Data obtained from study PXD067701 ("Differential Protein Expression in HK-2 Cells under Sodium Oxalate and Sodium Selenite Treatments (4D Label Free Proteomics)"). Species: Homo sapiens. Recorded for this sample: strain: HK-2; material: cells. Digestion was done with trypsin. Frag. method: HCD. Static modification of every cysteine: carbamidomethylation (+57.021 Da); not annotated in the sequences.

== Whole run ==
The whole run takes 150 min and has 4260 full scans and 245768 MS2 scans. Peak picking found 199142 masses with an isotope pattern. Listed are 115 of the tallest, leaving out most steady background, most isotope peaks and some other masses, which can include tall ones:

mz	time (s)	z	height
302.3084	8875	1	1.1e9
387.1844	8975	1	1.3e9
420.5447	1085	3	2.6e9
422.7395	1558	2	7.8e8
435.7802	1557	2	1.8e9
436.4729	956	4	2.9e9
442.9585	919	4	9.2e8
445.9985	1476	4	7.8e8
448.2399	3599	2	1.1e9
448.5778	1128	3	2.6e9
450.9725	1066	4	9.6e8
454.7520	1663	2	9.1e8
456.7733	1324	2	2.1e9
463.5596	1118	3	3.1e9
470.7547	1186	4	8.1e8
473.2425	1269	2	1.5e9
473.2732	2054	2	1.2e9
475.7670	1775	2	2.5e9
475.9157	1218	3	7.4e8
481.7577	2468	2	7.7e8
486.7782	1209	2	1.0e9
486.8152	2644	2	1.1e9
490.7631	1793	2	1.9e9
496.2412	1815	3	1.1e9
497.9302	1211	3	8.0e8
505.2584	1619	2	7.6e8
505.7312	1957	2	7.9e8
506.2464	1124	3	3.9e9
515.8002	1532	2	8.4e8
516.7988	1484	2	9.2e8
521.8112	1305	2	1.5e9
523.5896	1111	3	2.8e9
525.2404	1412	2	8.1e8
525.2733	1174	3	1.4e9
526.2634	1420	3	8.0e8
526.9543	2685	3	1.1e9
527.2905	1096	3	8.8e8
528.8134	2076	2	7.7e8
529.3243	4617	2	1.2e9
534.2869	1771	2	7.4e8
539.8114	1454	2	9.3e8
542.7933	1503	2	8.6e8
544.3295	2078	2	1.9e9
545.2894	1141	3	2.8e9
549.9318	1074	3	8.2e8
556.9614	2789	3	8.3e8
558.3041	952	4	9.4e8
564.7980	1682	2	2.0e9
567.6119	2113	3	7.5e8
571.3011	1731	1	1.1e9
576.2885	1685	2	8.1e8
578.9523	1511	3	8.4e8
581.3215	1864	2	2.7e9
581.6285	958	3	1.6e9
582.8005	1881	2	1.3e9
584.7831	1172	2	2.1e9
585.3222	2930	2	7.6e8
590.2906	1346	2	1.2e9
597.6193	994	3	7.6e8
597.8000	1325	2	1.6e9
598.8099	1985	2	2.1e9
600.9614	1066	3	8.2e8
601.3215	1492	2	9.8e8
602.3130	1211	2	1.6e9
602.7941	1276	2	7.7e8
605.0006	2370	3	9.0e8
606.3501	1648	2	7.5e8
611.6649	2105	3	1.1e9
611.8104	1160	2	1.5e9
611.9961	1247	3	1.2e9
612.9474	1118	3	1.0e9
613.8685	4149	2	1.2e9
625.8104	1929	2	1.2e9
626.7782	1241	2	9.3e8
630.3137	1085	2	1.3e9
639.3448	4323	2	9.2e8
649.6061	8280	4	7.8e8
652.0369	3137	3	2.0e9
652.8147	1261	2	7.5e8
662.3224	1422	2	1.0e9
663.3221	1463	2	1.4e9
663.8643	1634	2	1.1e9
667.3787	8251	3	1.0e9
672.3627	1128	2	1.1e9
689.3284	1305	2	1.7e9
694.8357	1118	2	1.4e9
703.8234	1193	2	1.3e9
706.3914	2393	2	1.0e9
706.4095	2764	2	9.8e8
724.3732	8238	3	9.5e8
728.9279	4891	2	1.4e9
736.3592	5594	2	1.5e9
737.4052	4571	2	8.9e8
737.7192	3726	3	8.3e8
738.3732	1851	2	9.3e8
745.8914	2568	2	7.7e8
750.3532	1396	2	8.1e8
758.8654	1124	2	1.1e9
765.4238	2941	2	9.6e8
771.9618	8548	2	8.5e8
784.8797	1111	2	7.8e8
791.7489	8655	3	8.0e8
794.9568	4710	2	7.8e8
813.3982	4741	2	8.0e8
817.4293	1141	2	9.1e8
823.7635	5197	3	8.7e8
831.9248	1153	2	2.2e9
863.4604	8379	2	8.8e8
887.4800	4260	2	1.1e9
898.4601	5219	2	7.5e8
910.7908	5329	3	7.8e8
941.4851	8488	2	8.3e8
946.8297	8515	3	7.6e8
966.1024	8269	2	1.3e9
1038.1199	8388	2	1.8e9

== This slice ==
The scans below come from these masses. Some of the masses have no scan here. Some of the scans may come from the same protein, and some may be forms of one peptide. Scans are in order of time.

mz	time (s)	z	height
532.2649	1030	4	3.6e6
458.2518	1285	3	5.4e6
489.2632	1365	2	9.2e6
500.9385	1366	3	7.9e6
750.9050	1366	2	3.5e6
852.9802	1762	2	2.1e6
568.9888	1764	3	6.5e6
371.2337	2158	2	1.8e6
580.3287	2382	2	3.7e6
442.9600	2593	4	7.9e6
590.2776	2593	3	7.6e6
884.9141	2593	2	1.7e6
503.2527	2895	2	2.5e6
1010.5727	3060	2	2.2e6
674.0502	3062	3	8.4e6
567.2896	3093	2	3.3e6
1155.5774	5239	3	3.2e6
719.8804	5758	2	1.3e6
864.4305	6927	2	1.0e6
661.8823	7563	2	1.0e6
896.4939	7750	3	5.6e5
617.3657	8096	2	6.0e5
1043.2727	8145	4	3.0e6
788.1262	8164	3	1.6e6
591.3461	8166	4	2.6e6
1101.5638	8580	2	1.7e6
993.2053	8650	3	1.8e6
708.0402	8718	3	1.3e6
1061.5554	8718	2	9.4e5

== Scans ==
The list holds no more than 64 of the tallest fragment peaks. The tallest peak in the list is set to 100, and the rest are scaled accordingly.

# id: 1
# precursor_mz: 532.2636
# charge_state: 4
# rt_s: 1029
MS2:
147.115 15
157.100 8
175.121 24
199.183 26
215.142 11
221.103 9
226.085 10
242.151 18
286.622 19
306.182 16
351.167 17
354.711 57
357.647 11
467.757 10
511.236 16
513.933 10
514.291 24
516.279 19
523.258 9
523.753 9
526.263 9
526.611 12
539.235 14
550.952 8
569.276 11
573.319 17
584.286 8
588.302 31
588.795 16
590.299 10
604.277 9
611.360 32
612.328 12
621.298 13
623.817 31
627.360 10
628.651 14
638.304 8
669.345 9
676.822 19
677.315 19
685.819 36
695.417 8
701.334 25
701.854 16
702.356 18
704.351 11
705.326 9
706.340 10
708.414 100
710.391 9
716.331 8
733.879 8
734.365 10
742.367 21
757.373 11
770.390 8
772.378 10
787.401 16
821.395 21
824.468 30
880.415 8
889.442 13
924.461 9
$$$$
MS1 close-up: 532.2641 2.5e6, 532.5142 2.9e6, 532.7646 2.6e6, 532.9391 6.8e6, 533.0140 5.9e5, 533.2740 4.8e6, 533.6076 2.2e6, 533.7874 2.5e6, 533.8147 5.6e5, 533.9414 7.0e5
Proposed peptide: NQDTQHGVAN[Deamidated]GASHPPPLER
Probability correct: 0.80
Source protein: Protein furry homolog-like (FRYL, O94915), if the peptide is right
Peak labels: y1 175.121 | y4 514.291 | y5 611.360 | y5^2 306.182 | y6 708.414 | y6^2 354.711 | y11^2 588.302 | y12^2 623.817 | y14^2 701.854 | y15^2 770.390 | y15^3 513.933 | y17^3 590.299 | y18^3 628.651 | b8 880.415 | b2-NH3 226.085 | y14^2 13C 702.356

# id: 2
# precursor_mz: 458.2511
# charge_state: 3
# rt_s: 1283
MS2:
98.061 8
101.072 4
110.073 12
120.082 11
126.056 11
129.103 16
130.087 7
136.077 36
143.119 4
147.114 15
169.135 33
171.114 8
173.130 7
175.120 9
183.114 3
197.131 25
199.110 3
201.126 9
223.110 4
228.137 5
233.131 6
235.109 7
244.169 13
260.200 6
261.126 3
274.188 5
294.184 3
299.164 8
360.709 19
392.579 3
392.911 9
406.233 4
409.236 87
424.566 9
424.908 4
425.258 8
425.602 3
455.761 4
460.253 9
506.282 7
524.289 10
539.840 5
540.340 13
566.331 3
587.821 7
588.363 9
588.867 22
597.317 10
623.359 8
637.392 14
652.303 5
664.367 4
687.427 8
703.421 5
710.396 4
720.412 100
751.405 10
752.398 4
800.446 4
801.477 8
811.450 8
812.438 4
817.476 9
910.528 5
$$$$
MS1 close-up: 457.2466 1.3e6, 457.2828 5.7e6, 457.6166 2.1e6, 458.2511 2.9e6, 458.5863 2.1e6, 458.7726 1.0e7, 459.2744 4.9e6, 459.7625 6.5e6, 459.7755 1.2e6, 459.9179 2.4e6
Proposed peptide: TPYTVTLHGEVR
Probability correct: 0.98
Source protein: Tenascin (TNC, P24821)
Peak labels: y1 175.120 | y2 274.188 | y4 460.253 | y5 597.317 | y5^2 299.164 | y6 710.396 | y7 811.450 | y7^2 406.233 | y8 910.528 | y8^2 455.761 | y9^2 506.282 | y10^2 587.821 | y11^3 424.566 | b2 199.110 | a2 171.114 | immonium H 110.073 | immonium Y 136.077

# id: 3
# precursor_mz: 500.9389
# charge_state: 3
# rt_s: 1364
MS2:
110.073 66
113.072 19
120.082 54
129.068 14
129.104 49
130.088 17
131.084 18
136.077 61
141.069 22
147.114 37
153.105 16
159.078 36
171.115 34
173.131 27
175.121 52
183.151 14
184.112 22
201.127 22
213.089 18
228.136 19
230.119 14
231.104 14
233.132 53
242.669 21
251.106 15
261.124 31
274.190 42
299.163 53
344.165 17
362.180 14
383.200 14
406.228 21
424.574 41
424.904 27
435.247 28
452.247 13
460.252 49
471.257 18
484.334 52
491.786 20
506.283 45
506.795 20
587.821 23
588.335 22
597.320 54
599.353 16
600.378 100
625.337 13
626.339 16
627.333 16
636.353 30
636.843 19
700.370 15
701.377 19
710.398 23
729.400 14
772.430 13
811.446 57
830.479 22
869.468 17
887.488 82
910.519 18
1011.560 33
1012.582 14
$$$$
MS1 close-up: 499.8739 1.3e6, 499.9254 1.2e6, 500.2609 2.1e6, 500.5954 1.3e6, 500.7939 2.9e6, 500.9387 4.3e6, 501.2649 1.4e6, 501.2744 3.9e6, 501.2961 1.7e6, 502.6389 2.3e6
Compared with scan 2, the neutral mass is about 128.06 Da heavier. The peaks in common include that scan's y5, y5^2, y6, y7, y7^2, y8, y9^2 and y10^2.
Proposed peptide: AGTPYTVTLHGEVR
Probability correct: 0.99
Source protein: Tenascin (TNC, P24821)
Peak labels: y1 175.121 | y2 274.190 | y4 460.252 | y5 597.320 | y5^2 299.163 | y6 710.398 | y7 811.446 | y7^2 406.228 | y8 910.519 | y9 1011.560 | y9^2 506.283 | y10^2 587.821 | y11^2 636.353 | b2 129.068 | b3 230.119 | y11-H2O^2 627.333 | immonium H 110.073 | immonium Y 136.077

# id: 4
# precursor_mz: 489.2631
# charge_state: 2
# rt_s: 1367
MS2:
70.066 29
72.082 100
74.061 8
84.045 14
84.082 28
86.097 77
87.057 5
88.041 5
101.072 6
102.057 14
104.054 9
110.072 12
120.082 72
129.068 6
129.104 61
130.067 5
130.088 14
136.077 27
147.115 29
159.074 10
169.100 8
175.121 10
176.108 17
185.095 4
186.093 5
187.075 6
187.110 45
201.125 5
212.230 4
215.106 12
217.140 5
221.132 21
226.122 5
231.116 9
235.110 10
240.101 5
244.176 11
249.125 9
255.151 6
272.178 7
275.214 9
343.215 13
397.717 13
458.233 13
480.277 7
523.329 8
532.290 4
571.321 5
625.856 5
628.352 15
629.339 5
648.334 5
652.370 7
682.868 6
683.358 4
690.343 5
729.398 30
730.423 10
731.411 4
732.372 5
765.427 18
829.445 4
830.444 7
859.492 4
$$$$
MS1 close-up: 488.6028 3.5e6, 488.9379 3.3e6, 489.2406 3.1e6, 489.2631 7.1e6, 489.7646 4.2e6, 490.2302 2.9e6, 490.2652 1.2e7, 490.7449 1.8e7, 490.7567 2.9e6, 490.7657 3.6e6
Proposed peptide: FTTGLDAPR
Probability correct: 0.98
Source protein: Tenascin (TNC, P24821)
Peak labels: y1 175.121 | y2 272.178 | y3 343.215 | y4 458.233 | y5 571.321 | y6 628.352 | y7 729.398 | y8 830.444 | b2 249.125 | y2-NH3 255.151 | b2-H2O 231.116 | a2 221.132 | immonium P 70.066 | immonium T 74.061 | immonium L/I 86.097 | immonium D 88.041 | immonium F 120.082

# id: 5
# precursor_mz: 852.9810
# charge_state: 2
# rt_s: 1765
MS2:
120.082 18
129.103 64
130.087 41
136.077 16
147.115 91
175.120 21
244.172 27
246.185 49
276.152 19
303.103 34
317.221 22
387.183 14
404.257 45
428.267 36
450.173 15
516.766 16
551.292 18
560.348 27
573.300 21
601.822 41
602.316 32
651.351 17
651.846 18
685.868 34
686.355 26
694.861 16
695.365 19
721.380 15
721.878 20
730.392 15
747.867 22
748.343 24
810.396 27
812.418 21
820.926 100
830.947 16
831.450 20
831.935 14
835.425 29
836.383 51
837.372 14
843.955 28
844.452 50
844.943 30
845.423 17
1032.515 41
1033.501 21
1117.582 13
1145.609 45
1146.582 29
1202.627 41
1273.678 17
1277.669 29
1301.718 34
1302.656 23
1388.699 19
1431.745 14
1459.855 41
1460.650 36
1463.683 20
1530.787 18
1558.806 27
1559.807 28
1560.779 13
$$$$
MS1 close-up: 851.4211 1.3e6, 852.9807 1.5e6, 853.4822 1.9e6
Proposed peptide: TGLRPGTEYGIGVSAVK
Probability correct: 0.99
Source protein: Tenascin (TNC, P24821)
Peak labels: y1 147.115 | y2 246.185 | y3 317.221 | y4 404.257 | y6 560.348 | y13 1277.669 | b4 428.267 | b8 812.418 | b10 1032.515 | b10^2 516.766 | b11 1145.609 | b11^2 573.300 | b12 1202.627 | b12^2 601.822 | b13 1301.718 | b13^2 651.351 | b14 1388.699 | b14^2 694.861 | b15^2 730.392 | b16 1558.806 | y1-H2O 129.103 | y1-NH3 130.087 | b14-H2O^2 685.868 | b14-NH3^2 686.355 | b15-H2O^2 721.380 | b15-NH3^2 721.878 | a3 244.172 | precursor-H2O^2 843.955 | precursor-NH3^2 844.452 | immonium Y 136.077 | b13^2 13C 651.846 | b14^2 13C 695.365 | b16 13C 1559.807

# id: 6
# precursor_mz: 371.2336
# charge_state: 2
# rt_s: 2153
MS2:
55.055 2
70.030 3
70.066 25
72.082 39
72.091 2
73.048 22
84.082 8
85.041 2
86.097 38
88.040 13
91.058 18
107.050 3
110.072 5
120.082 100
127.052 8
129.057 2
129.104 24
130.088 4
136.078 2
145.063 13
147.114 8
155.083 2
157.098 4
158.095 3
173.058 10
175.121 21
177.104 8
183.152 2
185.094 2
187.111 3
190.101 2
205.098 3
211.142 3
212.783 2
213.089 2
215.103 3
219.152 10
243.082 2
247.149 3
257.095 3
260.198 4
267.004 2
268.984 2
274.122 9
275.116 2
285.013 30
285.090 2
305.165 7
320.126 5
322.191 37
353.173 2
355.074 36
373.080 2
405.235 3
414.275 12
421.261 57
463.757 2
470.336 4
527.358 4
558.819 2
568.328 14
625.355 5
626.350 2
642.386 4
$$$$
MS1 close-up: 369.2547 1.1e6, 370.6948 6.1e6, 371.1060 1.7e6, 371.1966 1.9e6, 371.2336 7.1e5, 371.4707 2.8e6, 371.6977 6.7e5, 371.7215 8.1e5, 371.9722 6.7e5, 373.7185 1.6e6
Proposed peptide: VDIPGLK
Probability correct: 0.80
Source protein: Tenascin (TNC, P24821), if the peptide is right
Peak labels: y1 147.114 | y2 260.198 | y4 414.275 | y5 527.358 | y6 642.386 | b2 215.103 | y1-H2O 129.104 | y1-NH3 130.088 | y6-NH3 625.355 | a2 187.111 | immonium P 70.066 | immonium V 72.082 | immonium K-NH3 84.082 | immonium L/I 86.097 | immonium D 88.040

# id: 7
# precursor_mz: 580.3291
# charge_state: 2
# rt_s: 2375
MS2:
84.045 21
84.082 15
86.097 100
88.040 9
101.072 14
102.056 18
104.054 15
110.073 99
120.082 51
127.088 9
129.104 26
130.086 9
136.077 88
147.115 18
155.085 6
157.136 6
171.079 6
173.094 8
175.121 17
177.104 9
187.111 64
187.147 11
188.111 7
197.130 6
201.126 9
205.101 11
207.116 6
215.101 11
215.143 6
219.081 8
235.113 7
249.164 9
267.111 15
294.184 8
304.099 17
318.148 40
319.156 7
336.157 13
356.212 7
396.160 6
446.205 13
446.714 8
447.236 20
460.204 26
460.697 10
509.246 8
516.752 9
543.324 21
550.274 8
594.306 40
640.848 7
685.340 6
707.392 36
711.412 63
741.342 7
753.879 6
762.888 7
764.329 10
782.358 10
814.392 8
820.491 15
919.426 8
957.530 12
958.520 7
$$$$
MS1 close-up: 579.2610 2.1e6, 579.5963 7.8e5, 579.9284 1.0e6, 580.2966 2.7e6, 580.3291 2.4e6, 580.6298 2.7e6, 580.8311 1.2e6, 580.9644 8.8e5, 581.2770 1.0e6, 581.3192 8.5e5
Proposed peptide: ATYLPAPEGLK
Probability correct: 0.99
Source protein: Tenascin (TNC, P24821)
Peak labels: y1 147.115 | y5 543.324 | y7 711.412 | y7^2 356.212 | b2 173.094 | b3 336.157 | y1-H2O 129.104 | y1-NH3 130.086 | b2-H2O 155.085 | b3-H2O 318.148 | immonium E-H2O 84.045 | immonium K-NH3 84.082 | immonium L/I 86.097 | immonium E 102.056 | immonium Y 136.077

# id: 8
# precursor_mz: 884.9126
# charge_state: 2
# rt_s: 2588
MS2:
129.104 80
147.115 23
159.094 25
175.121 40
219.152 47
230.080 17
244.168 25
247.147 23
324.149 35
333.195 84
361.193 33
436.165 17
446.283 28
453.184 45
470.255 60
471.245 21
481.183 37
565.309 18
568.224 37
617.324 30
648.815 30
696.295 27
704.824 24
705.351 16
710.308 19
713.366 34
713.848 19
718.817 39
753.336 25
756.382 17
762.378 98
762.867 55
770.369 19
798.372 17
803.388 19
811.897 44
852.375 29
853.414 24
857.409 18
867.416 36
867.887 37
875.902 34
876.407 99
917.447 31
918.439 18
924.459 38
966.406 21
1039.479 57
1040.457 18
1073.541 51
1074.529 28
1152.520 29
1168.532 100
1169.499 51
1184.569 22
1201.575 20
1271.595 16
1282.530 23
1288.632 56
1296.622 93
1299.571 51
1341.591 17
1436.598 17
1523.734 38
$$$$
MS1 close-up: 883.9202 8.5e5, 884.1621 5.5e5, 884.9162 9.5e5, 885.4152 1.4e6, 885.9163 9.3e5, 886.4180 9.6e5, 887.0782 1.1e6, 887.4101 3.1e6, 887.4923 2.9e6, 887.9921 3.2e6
Proposed peptide: DNNHSQGVNWFHWK
Probability correct: 0.99
Source protein: Tenascin (TNC, P24821)
Peak labels: y1 147.115 | y2 333.195 | y3 470.255 | y4 617.324 | y5 803.388 | y6 917.447 | y8 1073.541 | y9 1201.575 | y10 1288.632 | y12^2 770.369 | b2 230.080 | b4 481.183 | b8 852.375 | b9 966.406 | b11 1299.571 | b12 1436.598 | b12^2 718.817 | y1-H2O 129.104 | y9-NH3 1184.569 | y10-NH3 1271.595 | y11-NH3^2 704.824 | b10-NH3^2 568.224 | b11-NH3 1282.530 | b12-NH3^2 710.308 | precursor-H2O^2 875.902 | precursor-NH3^2 876.407 | immonium W 159.094

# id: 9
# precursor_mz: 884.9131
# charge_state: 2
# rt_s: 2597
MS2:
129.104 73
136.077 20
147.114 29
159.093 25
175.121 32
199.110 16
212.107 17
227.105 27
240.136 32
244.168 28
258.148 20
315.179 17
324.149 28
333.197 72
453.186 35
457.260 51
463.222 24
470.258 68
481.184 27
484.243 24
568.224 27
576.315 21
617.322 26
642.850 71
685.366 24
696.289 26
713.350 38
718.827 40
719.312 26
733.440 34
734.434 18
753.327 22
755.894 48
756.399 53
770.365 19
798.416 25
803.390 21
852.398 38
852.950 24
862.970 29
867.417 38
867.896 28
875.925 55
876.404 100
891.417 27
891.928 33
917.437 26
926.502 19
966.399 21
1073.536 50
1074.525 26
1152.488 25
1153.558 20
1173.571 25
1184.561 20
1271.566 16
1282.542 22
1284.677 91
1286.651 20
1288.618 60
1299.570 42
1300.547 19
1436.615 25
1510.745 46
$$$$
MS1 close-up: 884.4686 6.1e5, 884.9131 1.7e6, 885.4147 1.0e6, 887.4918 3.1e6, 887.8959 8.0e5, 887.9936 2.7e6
Same precursor as scan 8 and at about the same time. The peaks in common include that scan's y2, y3, y4, y5, y6, y8, y10 and y12^2.
Proposed peptide: DNNHSQGVNWFHWK
Probability correct: 0.99
Source protein: Tenascin (TNC, P24821)
Peak labels: y1 147.114 | y2 333.197 | y3 470.258 | y4 617.322 | y5 803.390 | y6 917.437 | y8 1073.536 | y10 1288.618 | y11^2 713.350 | y12^2 770.365 | b4 481.184 | b9 966.399 | b10 1152.488 | b11 1299.570 | b12 1436.615 | y1-H2O 129.104 | y9-NH3 1184.561 | b10-NH3^2 568.224 | b11-NH3 1282.542 | a4 453.186 | a11 1271.566 | precursor-NH3^2 876.404 | immonium W 159.093

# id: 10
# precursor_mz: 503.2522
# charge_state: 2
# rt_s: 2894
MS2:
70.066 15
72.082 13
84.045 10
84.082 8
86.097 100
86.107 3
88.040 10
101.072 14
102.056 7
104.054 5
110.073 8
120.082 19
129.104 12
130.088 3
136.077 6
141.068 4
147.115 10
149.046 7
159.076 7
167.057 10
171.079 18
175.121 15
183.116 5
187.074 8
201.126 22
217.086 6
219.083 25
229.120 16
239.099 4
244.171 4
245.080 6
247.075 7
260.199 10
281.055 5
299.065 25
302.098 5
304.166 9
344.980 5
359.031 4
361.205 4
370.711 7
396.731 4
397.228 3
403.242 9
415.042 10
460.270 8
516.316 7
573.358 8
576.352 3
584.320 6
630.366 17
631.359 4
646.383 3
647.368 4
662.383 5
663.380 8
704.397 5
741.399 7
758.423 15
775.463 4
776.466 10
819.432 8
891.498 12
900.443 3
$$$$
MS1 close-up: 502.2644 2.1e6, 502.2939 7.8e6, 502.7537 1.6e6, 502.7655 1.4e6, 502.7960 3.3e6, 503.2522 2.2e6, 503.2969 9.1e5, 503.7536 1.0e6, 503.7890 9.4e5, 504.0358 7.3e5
Proposed peptide: GEDMLVWR
Probability correct: 0.90
Source protein: LEM domain-containing protein 2 (LEMD2, Q8NC56)
Peak labels: y1 175.121 | y2 361.205 | y3 460.270 | y4 573.358 | y5 704.397 | y6 819.432 | b2 187.074 | b3 302.098 | a2 159.076 | immonium V 72.082 | immonium E-H2O 84.045 | immonium L/I 86.097 | immonium D 88.040 | immonium E 102.056 | immonium M 104.054

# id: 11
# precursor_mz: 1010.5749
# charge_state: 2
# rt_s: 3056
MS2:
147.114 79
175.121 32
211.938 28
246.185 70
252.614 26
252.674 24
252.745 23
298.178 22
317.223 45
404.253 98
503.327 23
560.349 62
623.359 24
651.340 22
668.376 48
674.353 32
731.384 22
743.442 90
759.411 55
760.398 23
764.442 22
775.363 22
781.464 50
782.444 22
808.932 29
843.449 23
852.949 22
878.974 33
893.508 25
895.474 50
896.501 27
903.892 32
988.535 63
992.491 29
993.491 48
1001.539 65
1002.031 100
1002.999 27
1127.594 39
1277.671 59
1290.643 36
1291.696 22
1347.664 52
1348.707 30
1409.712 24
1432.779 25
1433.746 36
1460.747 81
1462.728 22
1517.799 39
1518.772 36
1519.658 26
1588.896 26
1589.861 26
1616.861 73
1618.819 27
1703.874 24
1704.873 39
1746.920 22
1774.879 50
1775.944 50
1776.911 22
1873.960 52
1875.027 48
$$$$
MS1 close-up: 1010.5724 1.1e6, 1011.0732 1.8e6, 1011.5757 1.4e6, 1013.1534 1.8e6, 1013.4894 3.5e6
Against scan 5, the neutral mass is about 315.19 Da heavier. The peaks in common include that scan's y1, y2, y3, y4, y6 and y13. Moved by the same mass, divided by the ion's charge: scan 5's b4 to 743.442 (b7 here), b8 to 1127.594 (b11 here), b10^2 to 674.353 (b13^2 here), b12 to 1517.799 (b15 here), b12^2 to 759.411 (b15^2 here).
Proposed peptide: TTLTGLRPGTEYGIGVSAVK
Probability correct: 0.90
Source protein: Tenascin (TNC, P24821)
Peak labels: y1 147.114 | y2 246.185 | y3 317.223 | y4 404.253 | y5 503.327 | y6 560.349 | y9 893.508 | y13 1277.671 | b7 743.442 | b11 1127.594 | b13 1347.664 | b13^2 674.353 | b14 1460.747 | b15 1517.799 | b15^2 759.411 | b16 1616.861 | b16^2 808.932 | b17 1703.874 | b3-H2O 298.178 | b17-H2O^2 843.449 | b18-H2O^2 878.974 | a14 1432.779 | precursor-H2O^2 1001.539 | precursor-NH3^2 1002.031 | b17 13C 1704.873

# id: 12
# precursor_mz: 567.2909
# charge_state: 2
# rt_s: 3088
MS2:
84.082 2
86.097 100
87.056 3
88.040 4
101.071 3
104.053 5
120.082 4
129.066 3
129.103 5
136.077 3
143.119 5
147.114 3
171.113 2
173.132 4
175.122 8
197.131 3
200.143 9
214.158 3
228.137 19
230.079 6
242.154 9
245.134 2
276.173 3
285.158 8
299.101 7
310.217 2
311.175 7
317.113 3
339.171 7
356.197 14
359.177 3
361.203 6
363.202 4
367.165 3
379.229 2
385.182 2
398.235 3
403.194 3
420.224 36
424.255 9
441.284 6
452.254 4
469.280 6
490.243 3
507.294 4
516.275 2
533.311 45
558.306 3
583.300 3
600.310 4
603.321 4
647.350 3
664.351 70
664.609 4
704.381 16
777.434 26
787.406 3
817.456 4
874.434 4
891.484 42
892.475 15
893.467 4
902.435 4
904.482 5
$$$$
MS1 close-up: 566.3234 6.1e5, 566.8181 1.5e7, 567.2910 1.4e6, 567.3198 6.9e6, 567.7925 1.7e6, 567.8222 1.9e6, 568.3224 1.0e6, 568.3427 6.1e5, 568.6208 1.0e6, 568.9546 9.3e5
Proposed peptide: DNSITLEWR
Probability correct: 0.85
Source protein: Tenascin (TNC, P24821)
Peak labels: y1 175.122 | y2 361.203 | y3 490.243 | y4 603.321 | y5 704.381 | y6 817.456 | y7 904.482 | b2 230.079 | b3 317.113 | b3-H2O 299.101 | a1 88.040 | immonium L/I 86.097 | immonium N 87.056

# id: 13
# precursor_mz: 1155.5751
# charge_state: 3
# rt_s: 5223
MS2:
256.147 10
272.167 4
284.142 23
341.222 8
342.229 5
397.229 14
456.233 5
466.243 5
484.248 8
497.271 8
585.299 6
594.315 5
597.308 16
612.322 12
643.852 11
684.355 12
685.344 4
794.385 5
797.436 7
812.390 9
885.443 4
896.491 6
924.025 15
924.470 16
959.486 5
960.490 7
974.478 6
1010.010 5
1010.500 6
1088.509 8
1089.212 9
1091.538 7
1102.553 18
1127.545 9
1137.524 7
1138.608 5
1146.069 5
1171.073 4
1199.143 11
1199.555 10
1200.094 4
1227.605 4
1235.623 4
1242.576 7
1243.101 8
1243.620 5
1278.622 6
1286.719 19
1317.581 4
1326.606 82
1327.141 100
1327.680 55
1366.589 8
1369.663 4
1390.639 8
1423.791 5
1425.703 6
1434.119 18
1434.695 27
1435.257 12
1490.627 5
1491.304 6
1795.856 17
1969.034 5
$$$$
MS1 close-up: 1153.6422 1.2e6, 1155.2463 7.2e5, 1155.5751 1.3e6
Proposed peptide: no peptide assigned

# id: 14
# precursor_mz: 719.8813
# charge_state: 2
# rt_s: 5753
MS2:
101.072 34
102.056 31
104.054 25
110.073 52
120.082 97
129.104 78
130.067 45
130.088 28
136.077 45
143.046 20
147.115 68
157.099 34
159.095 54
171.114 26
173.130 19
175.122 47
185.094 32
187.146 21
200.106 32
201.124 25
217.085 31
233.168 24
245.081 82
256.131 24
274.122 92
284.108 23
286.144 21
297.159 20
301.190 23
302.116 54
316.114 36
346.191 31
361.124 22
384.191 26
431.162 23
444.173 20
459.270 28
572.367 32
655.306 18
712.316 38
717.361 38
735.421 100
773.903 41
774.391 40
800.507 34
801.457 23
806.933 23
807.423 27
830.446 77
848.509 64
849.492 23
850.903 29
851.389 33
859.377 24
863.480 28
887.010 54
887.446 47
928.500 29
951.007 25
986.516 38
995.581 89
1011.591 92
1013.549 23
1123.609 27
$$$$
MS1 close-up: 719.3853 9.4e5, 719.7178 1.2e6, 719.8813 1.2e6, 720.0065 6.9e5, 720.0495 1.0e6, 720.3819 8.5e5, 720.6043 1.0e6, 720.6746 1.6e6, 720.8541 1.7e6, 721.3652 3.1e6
Proposed peptide: DEAQFIYILGNR
Probability correct: 0.99
Source protein: Annexin A6 (ANXA6, P08133)
Peak labels: y1 175.122 | y3 346.191 | y4 459.270 | y5 572.367 | y6 735.421 | y7 848.509 | y8 995.581 | y9 1123.609 | b2 245.081 | b3 316.114 | b4 444.173 | a2 217.085 | immonium Q 101.072 | immonium E 102.056 | immonium F 120.082 | immonium Y 136.077

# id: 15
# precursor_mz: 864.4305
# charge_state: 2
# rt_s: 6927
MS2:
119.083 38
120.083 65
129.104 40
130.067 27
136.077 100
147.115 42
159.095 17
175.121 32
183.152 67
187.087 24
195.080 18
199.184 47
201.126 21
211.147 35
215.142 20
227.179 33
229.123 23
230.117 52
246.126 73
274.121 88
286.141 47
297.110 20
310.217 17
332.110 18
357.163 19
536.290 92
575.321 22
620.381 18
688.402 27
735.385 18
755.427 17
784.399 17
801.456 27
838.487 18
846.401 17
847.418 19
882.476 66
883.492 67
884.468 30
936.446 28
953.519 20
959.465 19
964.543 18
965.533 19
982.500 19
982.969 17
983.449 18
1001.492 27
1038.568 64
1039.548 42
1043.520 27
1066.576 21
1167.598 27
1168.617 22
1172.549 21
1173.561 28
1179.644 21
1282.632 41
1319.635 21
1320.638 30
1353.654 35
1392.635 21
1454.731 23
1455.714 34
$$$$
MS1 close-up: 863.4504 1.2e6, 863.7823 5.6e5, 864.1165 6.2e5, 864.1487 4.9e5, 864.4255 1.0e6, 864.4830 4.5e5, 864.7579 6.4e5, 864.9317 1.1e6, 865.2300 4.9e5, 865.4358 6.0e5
Proposed peptide: SWTADEGVFDNFVLK
Probability correct: 0.99
Source protein: Tenascin (TNC, P24821)
Peak labels: y1 147.115 | y5 620.381 | y7 882.476 | y9 1038.568 | y10 1167.598 | y11 1282.632 | y12 1353.654 | y13 1454.731 | b2 274.121 | y1-H2O 129.104 | b3-H2O 357.163 | a2 246.126 | EGV internal 286.141 | immonium F 120.083 | immonium W 159.095

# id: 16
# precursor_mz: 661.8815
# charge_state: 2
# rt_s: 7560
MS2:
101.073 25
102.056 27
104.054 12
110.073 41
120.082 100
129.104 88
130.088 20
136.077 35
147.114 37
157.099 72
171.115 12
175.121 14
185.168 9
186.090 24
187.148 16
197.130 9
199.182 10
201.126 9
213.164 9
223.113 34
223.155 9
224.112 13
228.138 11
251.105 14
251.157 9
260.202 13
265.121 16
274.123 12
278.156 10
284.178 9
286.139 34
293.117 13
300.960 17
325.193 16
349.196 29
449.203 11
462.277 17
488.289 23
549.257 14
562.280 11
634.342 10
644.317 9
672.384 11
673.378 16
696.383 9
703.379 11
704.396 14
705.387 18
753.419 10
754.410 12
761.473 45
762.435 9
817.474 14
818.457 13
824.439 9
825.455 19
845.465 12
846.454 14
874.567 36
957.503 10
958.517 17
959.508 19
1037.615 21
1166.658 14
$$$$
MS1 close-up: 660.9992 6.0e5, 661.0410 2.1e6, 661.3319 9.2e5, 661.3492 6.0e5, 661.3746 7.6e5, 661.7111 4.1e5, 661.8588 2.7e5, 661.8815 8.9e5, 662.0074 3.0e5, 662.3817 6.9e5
Proposed peptide: GVEYLVSIIAMK
Probability correct: 0.99
Source protein: Tenascin (TNC, P24821)
Peak labels: y1 147.114 | y2 278.156 | y3 349.196 | y4 462.277 | y7 761.473 | y9 1037.615 | y10 1166.658 | b2 157.099 | b3 286.139 | b4 449.203 | y1-NH3 130.088 | a2 129.104 | immonium E 102.056 | immonium M 104.054 | immonium Y 136.077

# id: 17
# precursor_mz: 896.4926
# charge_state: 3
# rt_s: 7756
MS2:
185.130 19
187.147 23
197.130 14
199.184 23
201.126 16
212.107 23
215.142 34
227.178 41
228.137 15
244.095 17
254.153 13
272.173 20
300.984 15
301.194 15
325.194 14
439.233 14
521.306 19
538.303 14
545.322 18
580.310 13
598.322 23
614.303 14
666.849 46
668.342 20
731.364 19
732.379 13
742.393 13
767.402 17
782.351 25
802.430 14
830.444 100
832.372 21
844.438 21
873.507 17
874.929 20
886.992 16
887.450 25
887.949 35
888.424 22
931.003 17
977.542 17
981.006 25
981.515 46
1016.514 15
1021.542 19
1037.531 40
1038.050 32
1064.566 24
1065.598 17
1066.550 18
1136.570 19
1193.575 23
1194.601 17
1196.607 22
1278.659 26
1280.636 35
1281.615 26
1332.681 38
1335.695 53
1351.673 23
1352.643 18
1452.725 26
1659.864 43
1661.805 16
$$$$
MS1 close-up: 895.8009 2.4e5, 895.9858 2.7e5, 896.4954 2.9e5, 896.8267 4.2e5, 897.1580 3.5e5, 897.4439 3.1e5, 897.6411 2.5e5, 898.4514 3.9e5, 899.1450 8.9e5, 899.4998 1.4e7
Proposed peptide: IAENSVITSLPNIGPSLHLWEGSPR
Probability correct: 0.90
Source protein: Isoform B of Protein SON (SON, P18583-3)
Peak labels: y2 272.173 | y7 844.438 | y11 1278.659 | y12 1335.695 | y12^2 668.342 | y15 1659.864 | y15^2 830.444 | y16^2 886.992 | y18^2 981.006 | b2 185.130 | b6 614.303 | y18^2 13C 981.515

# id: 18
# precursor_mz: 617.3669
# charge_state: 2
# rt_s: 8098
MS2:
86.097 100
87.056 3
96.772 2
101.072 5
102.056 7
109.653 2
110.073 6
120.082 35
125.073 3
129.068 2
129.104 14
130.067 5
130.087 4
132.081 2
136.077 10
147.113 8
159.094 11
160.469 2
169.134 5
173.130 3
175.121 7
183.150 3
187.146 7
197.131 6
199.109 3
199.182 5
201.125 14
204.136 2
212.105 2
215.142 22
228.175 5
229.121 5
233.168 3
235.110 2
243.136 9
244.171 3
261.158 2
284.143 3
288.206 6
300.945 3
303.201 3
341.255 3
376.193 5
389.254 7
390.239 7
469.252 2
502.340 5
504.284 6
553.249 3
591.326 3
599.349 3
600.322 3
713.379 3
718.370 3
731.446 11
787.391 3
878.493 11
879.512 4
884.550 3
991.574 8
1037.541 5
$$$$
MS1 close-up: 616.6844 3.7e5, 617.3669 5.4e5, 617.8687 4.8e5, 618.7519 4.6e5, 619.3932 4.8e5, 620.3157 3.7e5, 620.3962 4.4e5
Proposed peptide: EIIFDLLSVGK
Probability correct: 0.99
Source protein: Protein furry homolog-like (FRYL, O94915)
Peak labels: y1 147.113 | y2 204.136 | y3 303.201 | y4 390.239 | y8 878.493 | y9 991.574 | b2 243.136 | y1-H2O 129.104 | y1-NH3 130.087 | b6-H2O 713.379 | a1 102.056 | a2 215.142 | LS-CO internal 173.130 | LS internal 201.125 | IF internal 261.158 | immonium L/I 86.097 | immonium F 120.082

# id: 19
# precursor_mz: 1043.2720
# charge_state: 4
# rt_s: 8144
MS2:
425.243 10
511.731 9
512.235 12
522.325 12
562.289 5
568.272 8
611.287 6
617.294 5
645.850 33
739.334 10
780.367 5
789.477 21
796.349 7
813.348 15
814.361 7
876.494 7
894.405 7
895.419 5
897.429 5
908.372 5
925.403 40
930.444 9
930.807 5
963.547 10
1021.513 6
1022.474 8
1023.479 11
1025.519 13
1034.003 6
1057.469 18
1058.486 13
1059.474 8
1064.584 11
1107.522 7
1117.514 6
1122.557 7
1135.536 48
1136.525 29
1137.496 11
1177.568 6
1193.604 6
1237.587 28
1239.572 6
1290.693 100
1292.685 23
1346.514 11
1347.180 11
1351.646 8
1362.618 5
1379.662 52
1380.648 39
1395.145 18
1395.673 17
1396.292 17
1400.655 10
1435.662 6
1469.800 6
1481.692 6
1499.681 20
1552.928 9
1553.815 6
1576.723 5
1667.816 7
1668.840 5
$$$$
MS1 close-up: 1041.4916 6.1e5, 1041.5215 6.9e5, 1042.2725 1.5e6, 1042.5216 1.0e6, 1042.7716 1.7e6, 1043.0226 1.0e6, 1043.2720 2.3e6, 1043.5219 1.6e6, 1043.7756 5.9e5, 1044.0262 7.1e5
Proposed peptide: VMEHNQGEPLPFPPAGGCWSPLVDYVPETSSPGLPLHR selected as M+2
Probability correct: 0.90
Source protein: Protein furry homolog-like (FRYL, O94915)
Peak labels: y4 522.325 | y7 789.477 | y8 876.494 | y9 963.547 | y10 1064.584 | y11 1193.604 | y12 1290.693 | y12^2 645.850 | y15 1667.816 | y26^3 930.444 | b6 739.334 | b7 796.349 | b8 925.403 | b9^2 511.731 | b10 1135.536 | b10^2 568.272 | b12 1379.662 | b8-NH3 908.372 | b10-H2O 1117.514 | b12-NH3 1362.618 | b21-NH3^2 1136.525 | PLVD internal 425.243 | b9^2 13C 512.235

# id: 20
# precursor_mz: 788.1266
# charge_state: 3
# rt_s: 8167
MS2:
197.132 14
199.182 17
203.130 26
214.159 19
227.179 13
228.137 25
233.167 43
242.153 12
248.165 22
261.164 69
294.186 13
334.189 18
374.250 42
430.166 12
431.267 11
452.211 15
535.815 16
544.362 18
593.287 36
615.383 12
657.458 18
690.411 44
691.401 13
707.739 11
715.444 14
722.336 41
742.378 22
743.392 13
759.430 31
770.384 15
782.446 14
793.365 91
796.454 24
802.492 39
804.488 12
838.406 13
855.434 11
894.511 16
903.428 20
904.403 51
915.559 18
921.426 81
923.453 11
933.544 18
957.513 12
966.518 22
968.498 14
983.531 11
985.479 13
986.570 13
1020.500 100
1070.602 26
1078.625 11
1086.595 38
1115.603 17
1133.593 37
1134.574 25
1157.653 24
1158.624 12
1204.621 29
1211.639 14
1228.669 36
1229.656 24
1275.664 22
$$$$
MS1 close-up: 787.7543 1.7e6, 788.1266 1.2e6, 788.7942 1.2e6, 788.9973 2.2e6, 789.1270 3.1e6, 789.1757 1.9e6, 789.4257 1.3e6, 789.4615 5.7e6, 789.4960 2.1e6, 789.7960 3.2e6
Proposed peptide: QIPVHPVPDPLVHEVLNLAFK
Probability correct: 0.90
Source protein: Protein furry homolog-like (FRYL, O94915)
Peak labels: y2 294.186 | y7 804.488 | y8 933.544 | y9 1070.602 | y9^2 535.815 | y12^2 690.411 | y14^2 796.454 | y16^2 894.511 | y19^3 707.739 | b2 242.153 | b9 983.531 | b9-NH3 966.518 | a2 214.159 | precursor-NH3^3 782.446

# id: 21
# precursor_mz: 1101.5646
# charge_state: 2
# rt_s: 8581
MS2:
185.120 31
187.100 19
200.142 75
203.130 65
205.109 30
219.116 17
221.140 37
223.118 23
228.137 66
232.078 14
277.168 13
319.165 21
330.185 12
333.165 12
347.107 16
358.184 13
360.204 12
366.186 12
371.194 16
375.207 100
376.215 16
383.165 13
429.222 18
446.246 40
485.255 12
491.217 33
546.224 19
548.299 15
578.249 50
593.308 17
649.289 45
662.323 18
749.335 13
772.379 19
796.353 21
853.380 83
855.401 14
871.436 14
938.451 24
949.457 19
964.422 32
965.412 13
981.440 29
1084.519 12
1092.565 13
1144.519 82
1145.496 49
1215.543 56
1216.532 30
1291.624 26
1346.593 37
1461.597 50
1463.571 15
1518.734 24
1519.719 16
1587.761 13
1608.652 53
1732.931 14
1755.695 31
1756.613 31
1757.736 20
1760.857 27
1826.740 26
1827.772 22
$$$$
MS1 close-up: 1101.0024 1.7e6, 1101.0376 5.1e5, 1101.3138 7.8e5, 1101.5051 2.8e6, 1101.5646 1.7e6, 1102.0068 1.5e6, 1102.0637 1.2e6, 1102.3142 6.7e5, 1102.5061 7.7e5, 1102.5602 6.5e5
Proposed peptide: LEQVDVNLFCLVATDFYR
Probability correct: 0.90
Source protein: Huntingtin (HTT, P42858)
Peak labels: y3 485.255 | y7 871.436 | y10 1291.624 | y12 1518.734 | b3 371.194

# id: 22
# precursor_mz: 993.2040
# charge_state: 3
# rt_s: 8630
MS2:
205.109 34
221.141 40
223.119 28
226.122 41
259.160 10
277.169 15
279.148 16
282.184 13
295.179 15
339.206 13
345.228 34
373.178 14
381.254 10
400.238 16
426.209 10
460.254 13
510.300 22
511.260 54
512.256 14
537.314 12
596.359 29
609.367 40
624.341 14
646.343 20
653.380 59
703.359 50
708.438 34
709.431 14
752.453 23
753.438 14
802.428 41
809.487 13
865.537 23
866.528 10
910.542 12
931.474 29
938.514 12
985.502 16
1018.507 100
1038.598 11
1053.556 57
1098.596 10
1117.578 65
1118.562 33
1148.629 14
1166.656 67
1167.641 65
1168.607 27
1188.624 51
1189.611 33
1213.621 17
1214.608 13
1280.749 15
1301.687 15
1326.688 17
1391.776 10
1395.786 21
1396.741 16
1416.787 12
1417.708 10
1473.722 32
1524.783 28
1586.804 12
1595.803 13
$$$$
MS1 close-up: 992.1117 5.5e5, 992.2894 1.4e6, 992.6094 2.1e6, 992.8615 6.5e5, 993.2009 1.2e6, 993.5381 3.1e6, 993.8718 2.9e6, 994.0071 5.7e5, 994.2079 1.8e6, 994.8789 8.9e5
Proposed peptide: PLAVEVVTEDLPQLGDLAVSEVGWDGLR
Probability correct: 0.99
Source protein: Tenascin (TNC, P24821)
Peak labels: y3 345.228 | y4 460.254 | y5 646.343 | y6 703.359 | y7 802.428 | y8 931.474 | y9 1018.507 | y10 1117.578 | y11 1188.624 | y12 1301.687 | b3 282.184 | b4 381.254 | b5 510.300 | b6 609.367 | b7 708.438 | b8 809.487 | b10 1053.556 | b11 1166.656 | b11-H2O 1148.629 | PQ internal 226.122 | LPQ internal 339.206 | SEVG internal 373.178 | PQLGD internal 511.260 | PQLGDL internal 624.341

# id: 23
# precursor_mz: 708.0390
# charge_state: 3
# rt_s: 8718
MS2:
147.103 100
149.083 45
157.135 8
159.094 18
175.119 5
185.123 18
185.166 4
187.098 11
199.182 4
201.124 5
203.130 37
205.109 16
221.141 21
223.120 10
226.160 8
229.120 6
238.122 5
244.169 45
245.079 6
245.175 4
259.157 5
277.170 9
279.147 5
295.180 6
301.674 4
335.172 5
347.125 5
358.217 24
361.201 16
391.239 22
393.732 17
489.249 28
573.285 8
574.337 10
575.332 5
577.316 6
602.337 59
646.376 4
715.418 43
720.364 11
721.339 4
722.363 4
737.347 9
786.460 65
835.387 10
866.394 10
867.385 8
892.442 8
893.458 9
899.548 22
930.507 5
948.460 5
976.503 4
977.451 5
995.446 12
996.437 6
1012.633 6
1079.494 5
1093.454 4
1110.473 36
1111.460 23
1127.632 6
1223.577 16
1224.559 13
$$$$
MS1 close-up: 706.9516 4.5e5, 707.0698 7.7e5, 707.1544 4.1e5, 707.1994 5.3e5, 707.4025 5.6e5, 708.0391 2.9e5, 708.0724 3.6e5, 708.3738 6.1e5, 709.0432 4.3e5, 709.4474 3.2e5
Proposed peptide: ALAFNTLQALMLDFPDWR
Probability correct: 0.90
Source protein: Protein furry homolog-like (FRYL, O94915)
Peak labels: y1 175.119 | y2 361.201 | y4 573.285 | y6 835.387 | y7 948.460 | y8 1079.494 | b9 930.507 | a2 157.135 | immonium W 159.094

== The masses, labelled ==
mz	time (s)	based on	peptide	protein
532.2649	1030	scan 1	NQDTQHGVAN[Deamidated]GASHPPPLER (uncertain)	FRYL, if the peptide is right
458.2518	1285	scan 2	TPYTVTLHGEVR	TNC
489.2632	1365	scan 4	FTTGLDAPR	TNC
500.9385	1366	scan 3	AGTPYTVTLHGEVR	TNC
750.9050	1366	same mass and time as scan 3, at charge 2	AGTPYTVTLHGEVR	TNC
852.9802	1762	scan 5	TGLRPGTEYGIGVSAVK	TNC
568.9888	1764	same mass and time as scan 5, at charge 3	TGLRPGTEYGIGVSAVK	TNC
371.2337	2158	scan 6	VDIPGLK (uncertain)	TNC, if the peptide is right
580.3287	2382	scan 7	ATYLPAPEGLK	TNC
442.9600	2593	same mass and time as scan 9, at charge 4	DNNHSQGVNWFHWK	TNC
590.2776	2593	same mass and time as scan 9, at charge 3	DNNHSQGVNWFHWK	TNC
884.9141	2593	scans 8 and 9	DNNHSQGVNWFHWK	TNC
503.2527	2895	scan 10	GEDMLVWR	LEMD2
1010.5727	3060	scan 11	TTLTGLRPGTEYGIGVSAVK	TNC
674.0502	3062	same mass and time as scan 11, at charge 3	TTLTGLRPGTEYGIGVSAVK	TNC
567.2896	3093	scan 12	DNSITLEWR	TNC
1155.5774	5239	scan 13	not assigned	-
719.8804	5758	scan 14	DEAQFIYILGNR	ANXA6
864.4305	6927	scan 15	SWTADEGVFDNFVLK	TNC
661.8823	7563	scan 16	GVEYLVSIIAMK	TNC
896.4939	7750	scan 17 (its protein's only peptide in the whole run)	IAENSVITSLPNIGPSLHLWEGSPR	SON (rests on one peptide)
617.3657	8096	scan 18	EIIFDLLSVGK	FRYL
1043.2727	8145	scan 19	VMEHNQGEPLPFPPAGGCWSPLVDYVPETSSPGLPLHR selected as M+2	FRYL
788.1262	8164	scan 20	QIPVHPVPDPLVHEVLNLAFK	FRYL
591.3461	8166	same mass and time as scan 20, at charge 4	QIPVHPVPDPLVHEVLNLAFK	FRYL
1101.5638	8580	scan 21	LEQVDVNLFCLVATDFYR	HTT
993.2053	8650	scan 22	PLAVEVVTEDLPQLGDLAVSEVGWDGLR	TNC
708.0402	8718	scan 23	ALAFNTLQALMLDFPDWR	FRYL
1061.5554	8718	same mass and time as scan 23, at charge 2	ALAFNTLQALMLDFPDWR	FRYL

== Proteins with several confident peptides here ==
- Scans 2, 3, 4, 5, 7, 8, 9, 11, 12, 15, 16 and 22: 11 peptides of Tenascin (TNC, P24821). These scans cover residues 709-719, 889-897, 906-914, 950-969, 1318-1331, 1337-1364, 1639-1653, 1772-1783 and 2160-2173 of its 2201 residues. Scan 6 may belong here too.
- Scans 18, 19, 20 and 23: 4 peptides of Protein furry homolog-like (FRYL, O94915). These scans cover residues 137-157, 425-435, 594-611 and 1558-1595 of its 3013 residues. Scan 1 may belong here too.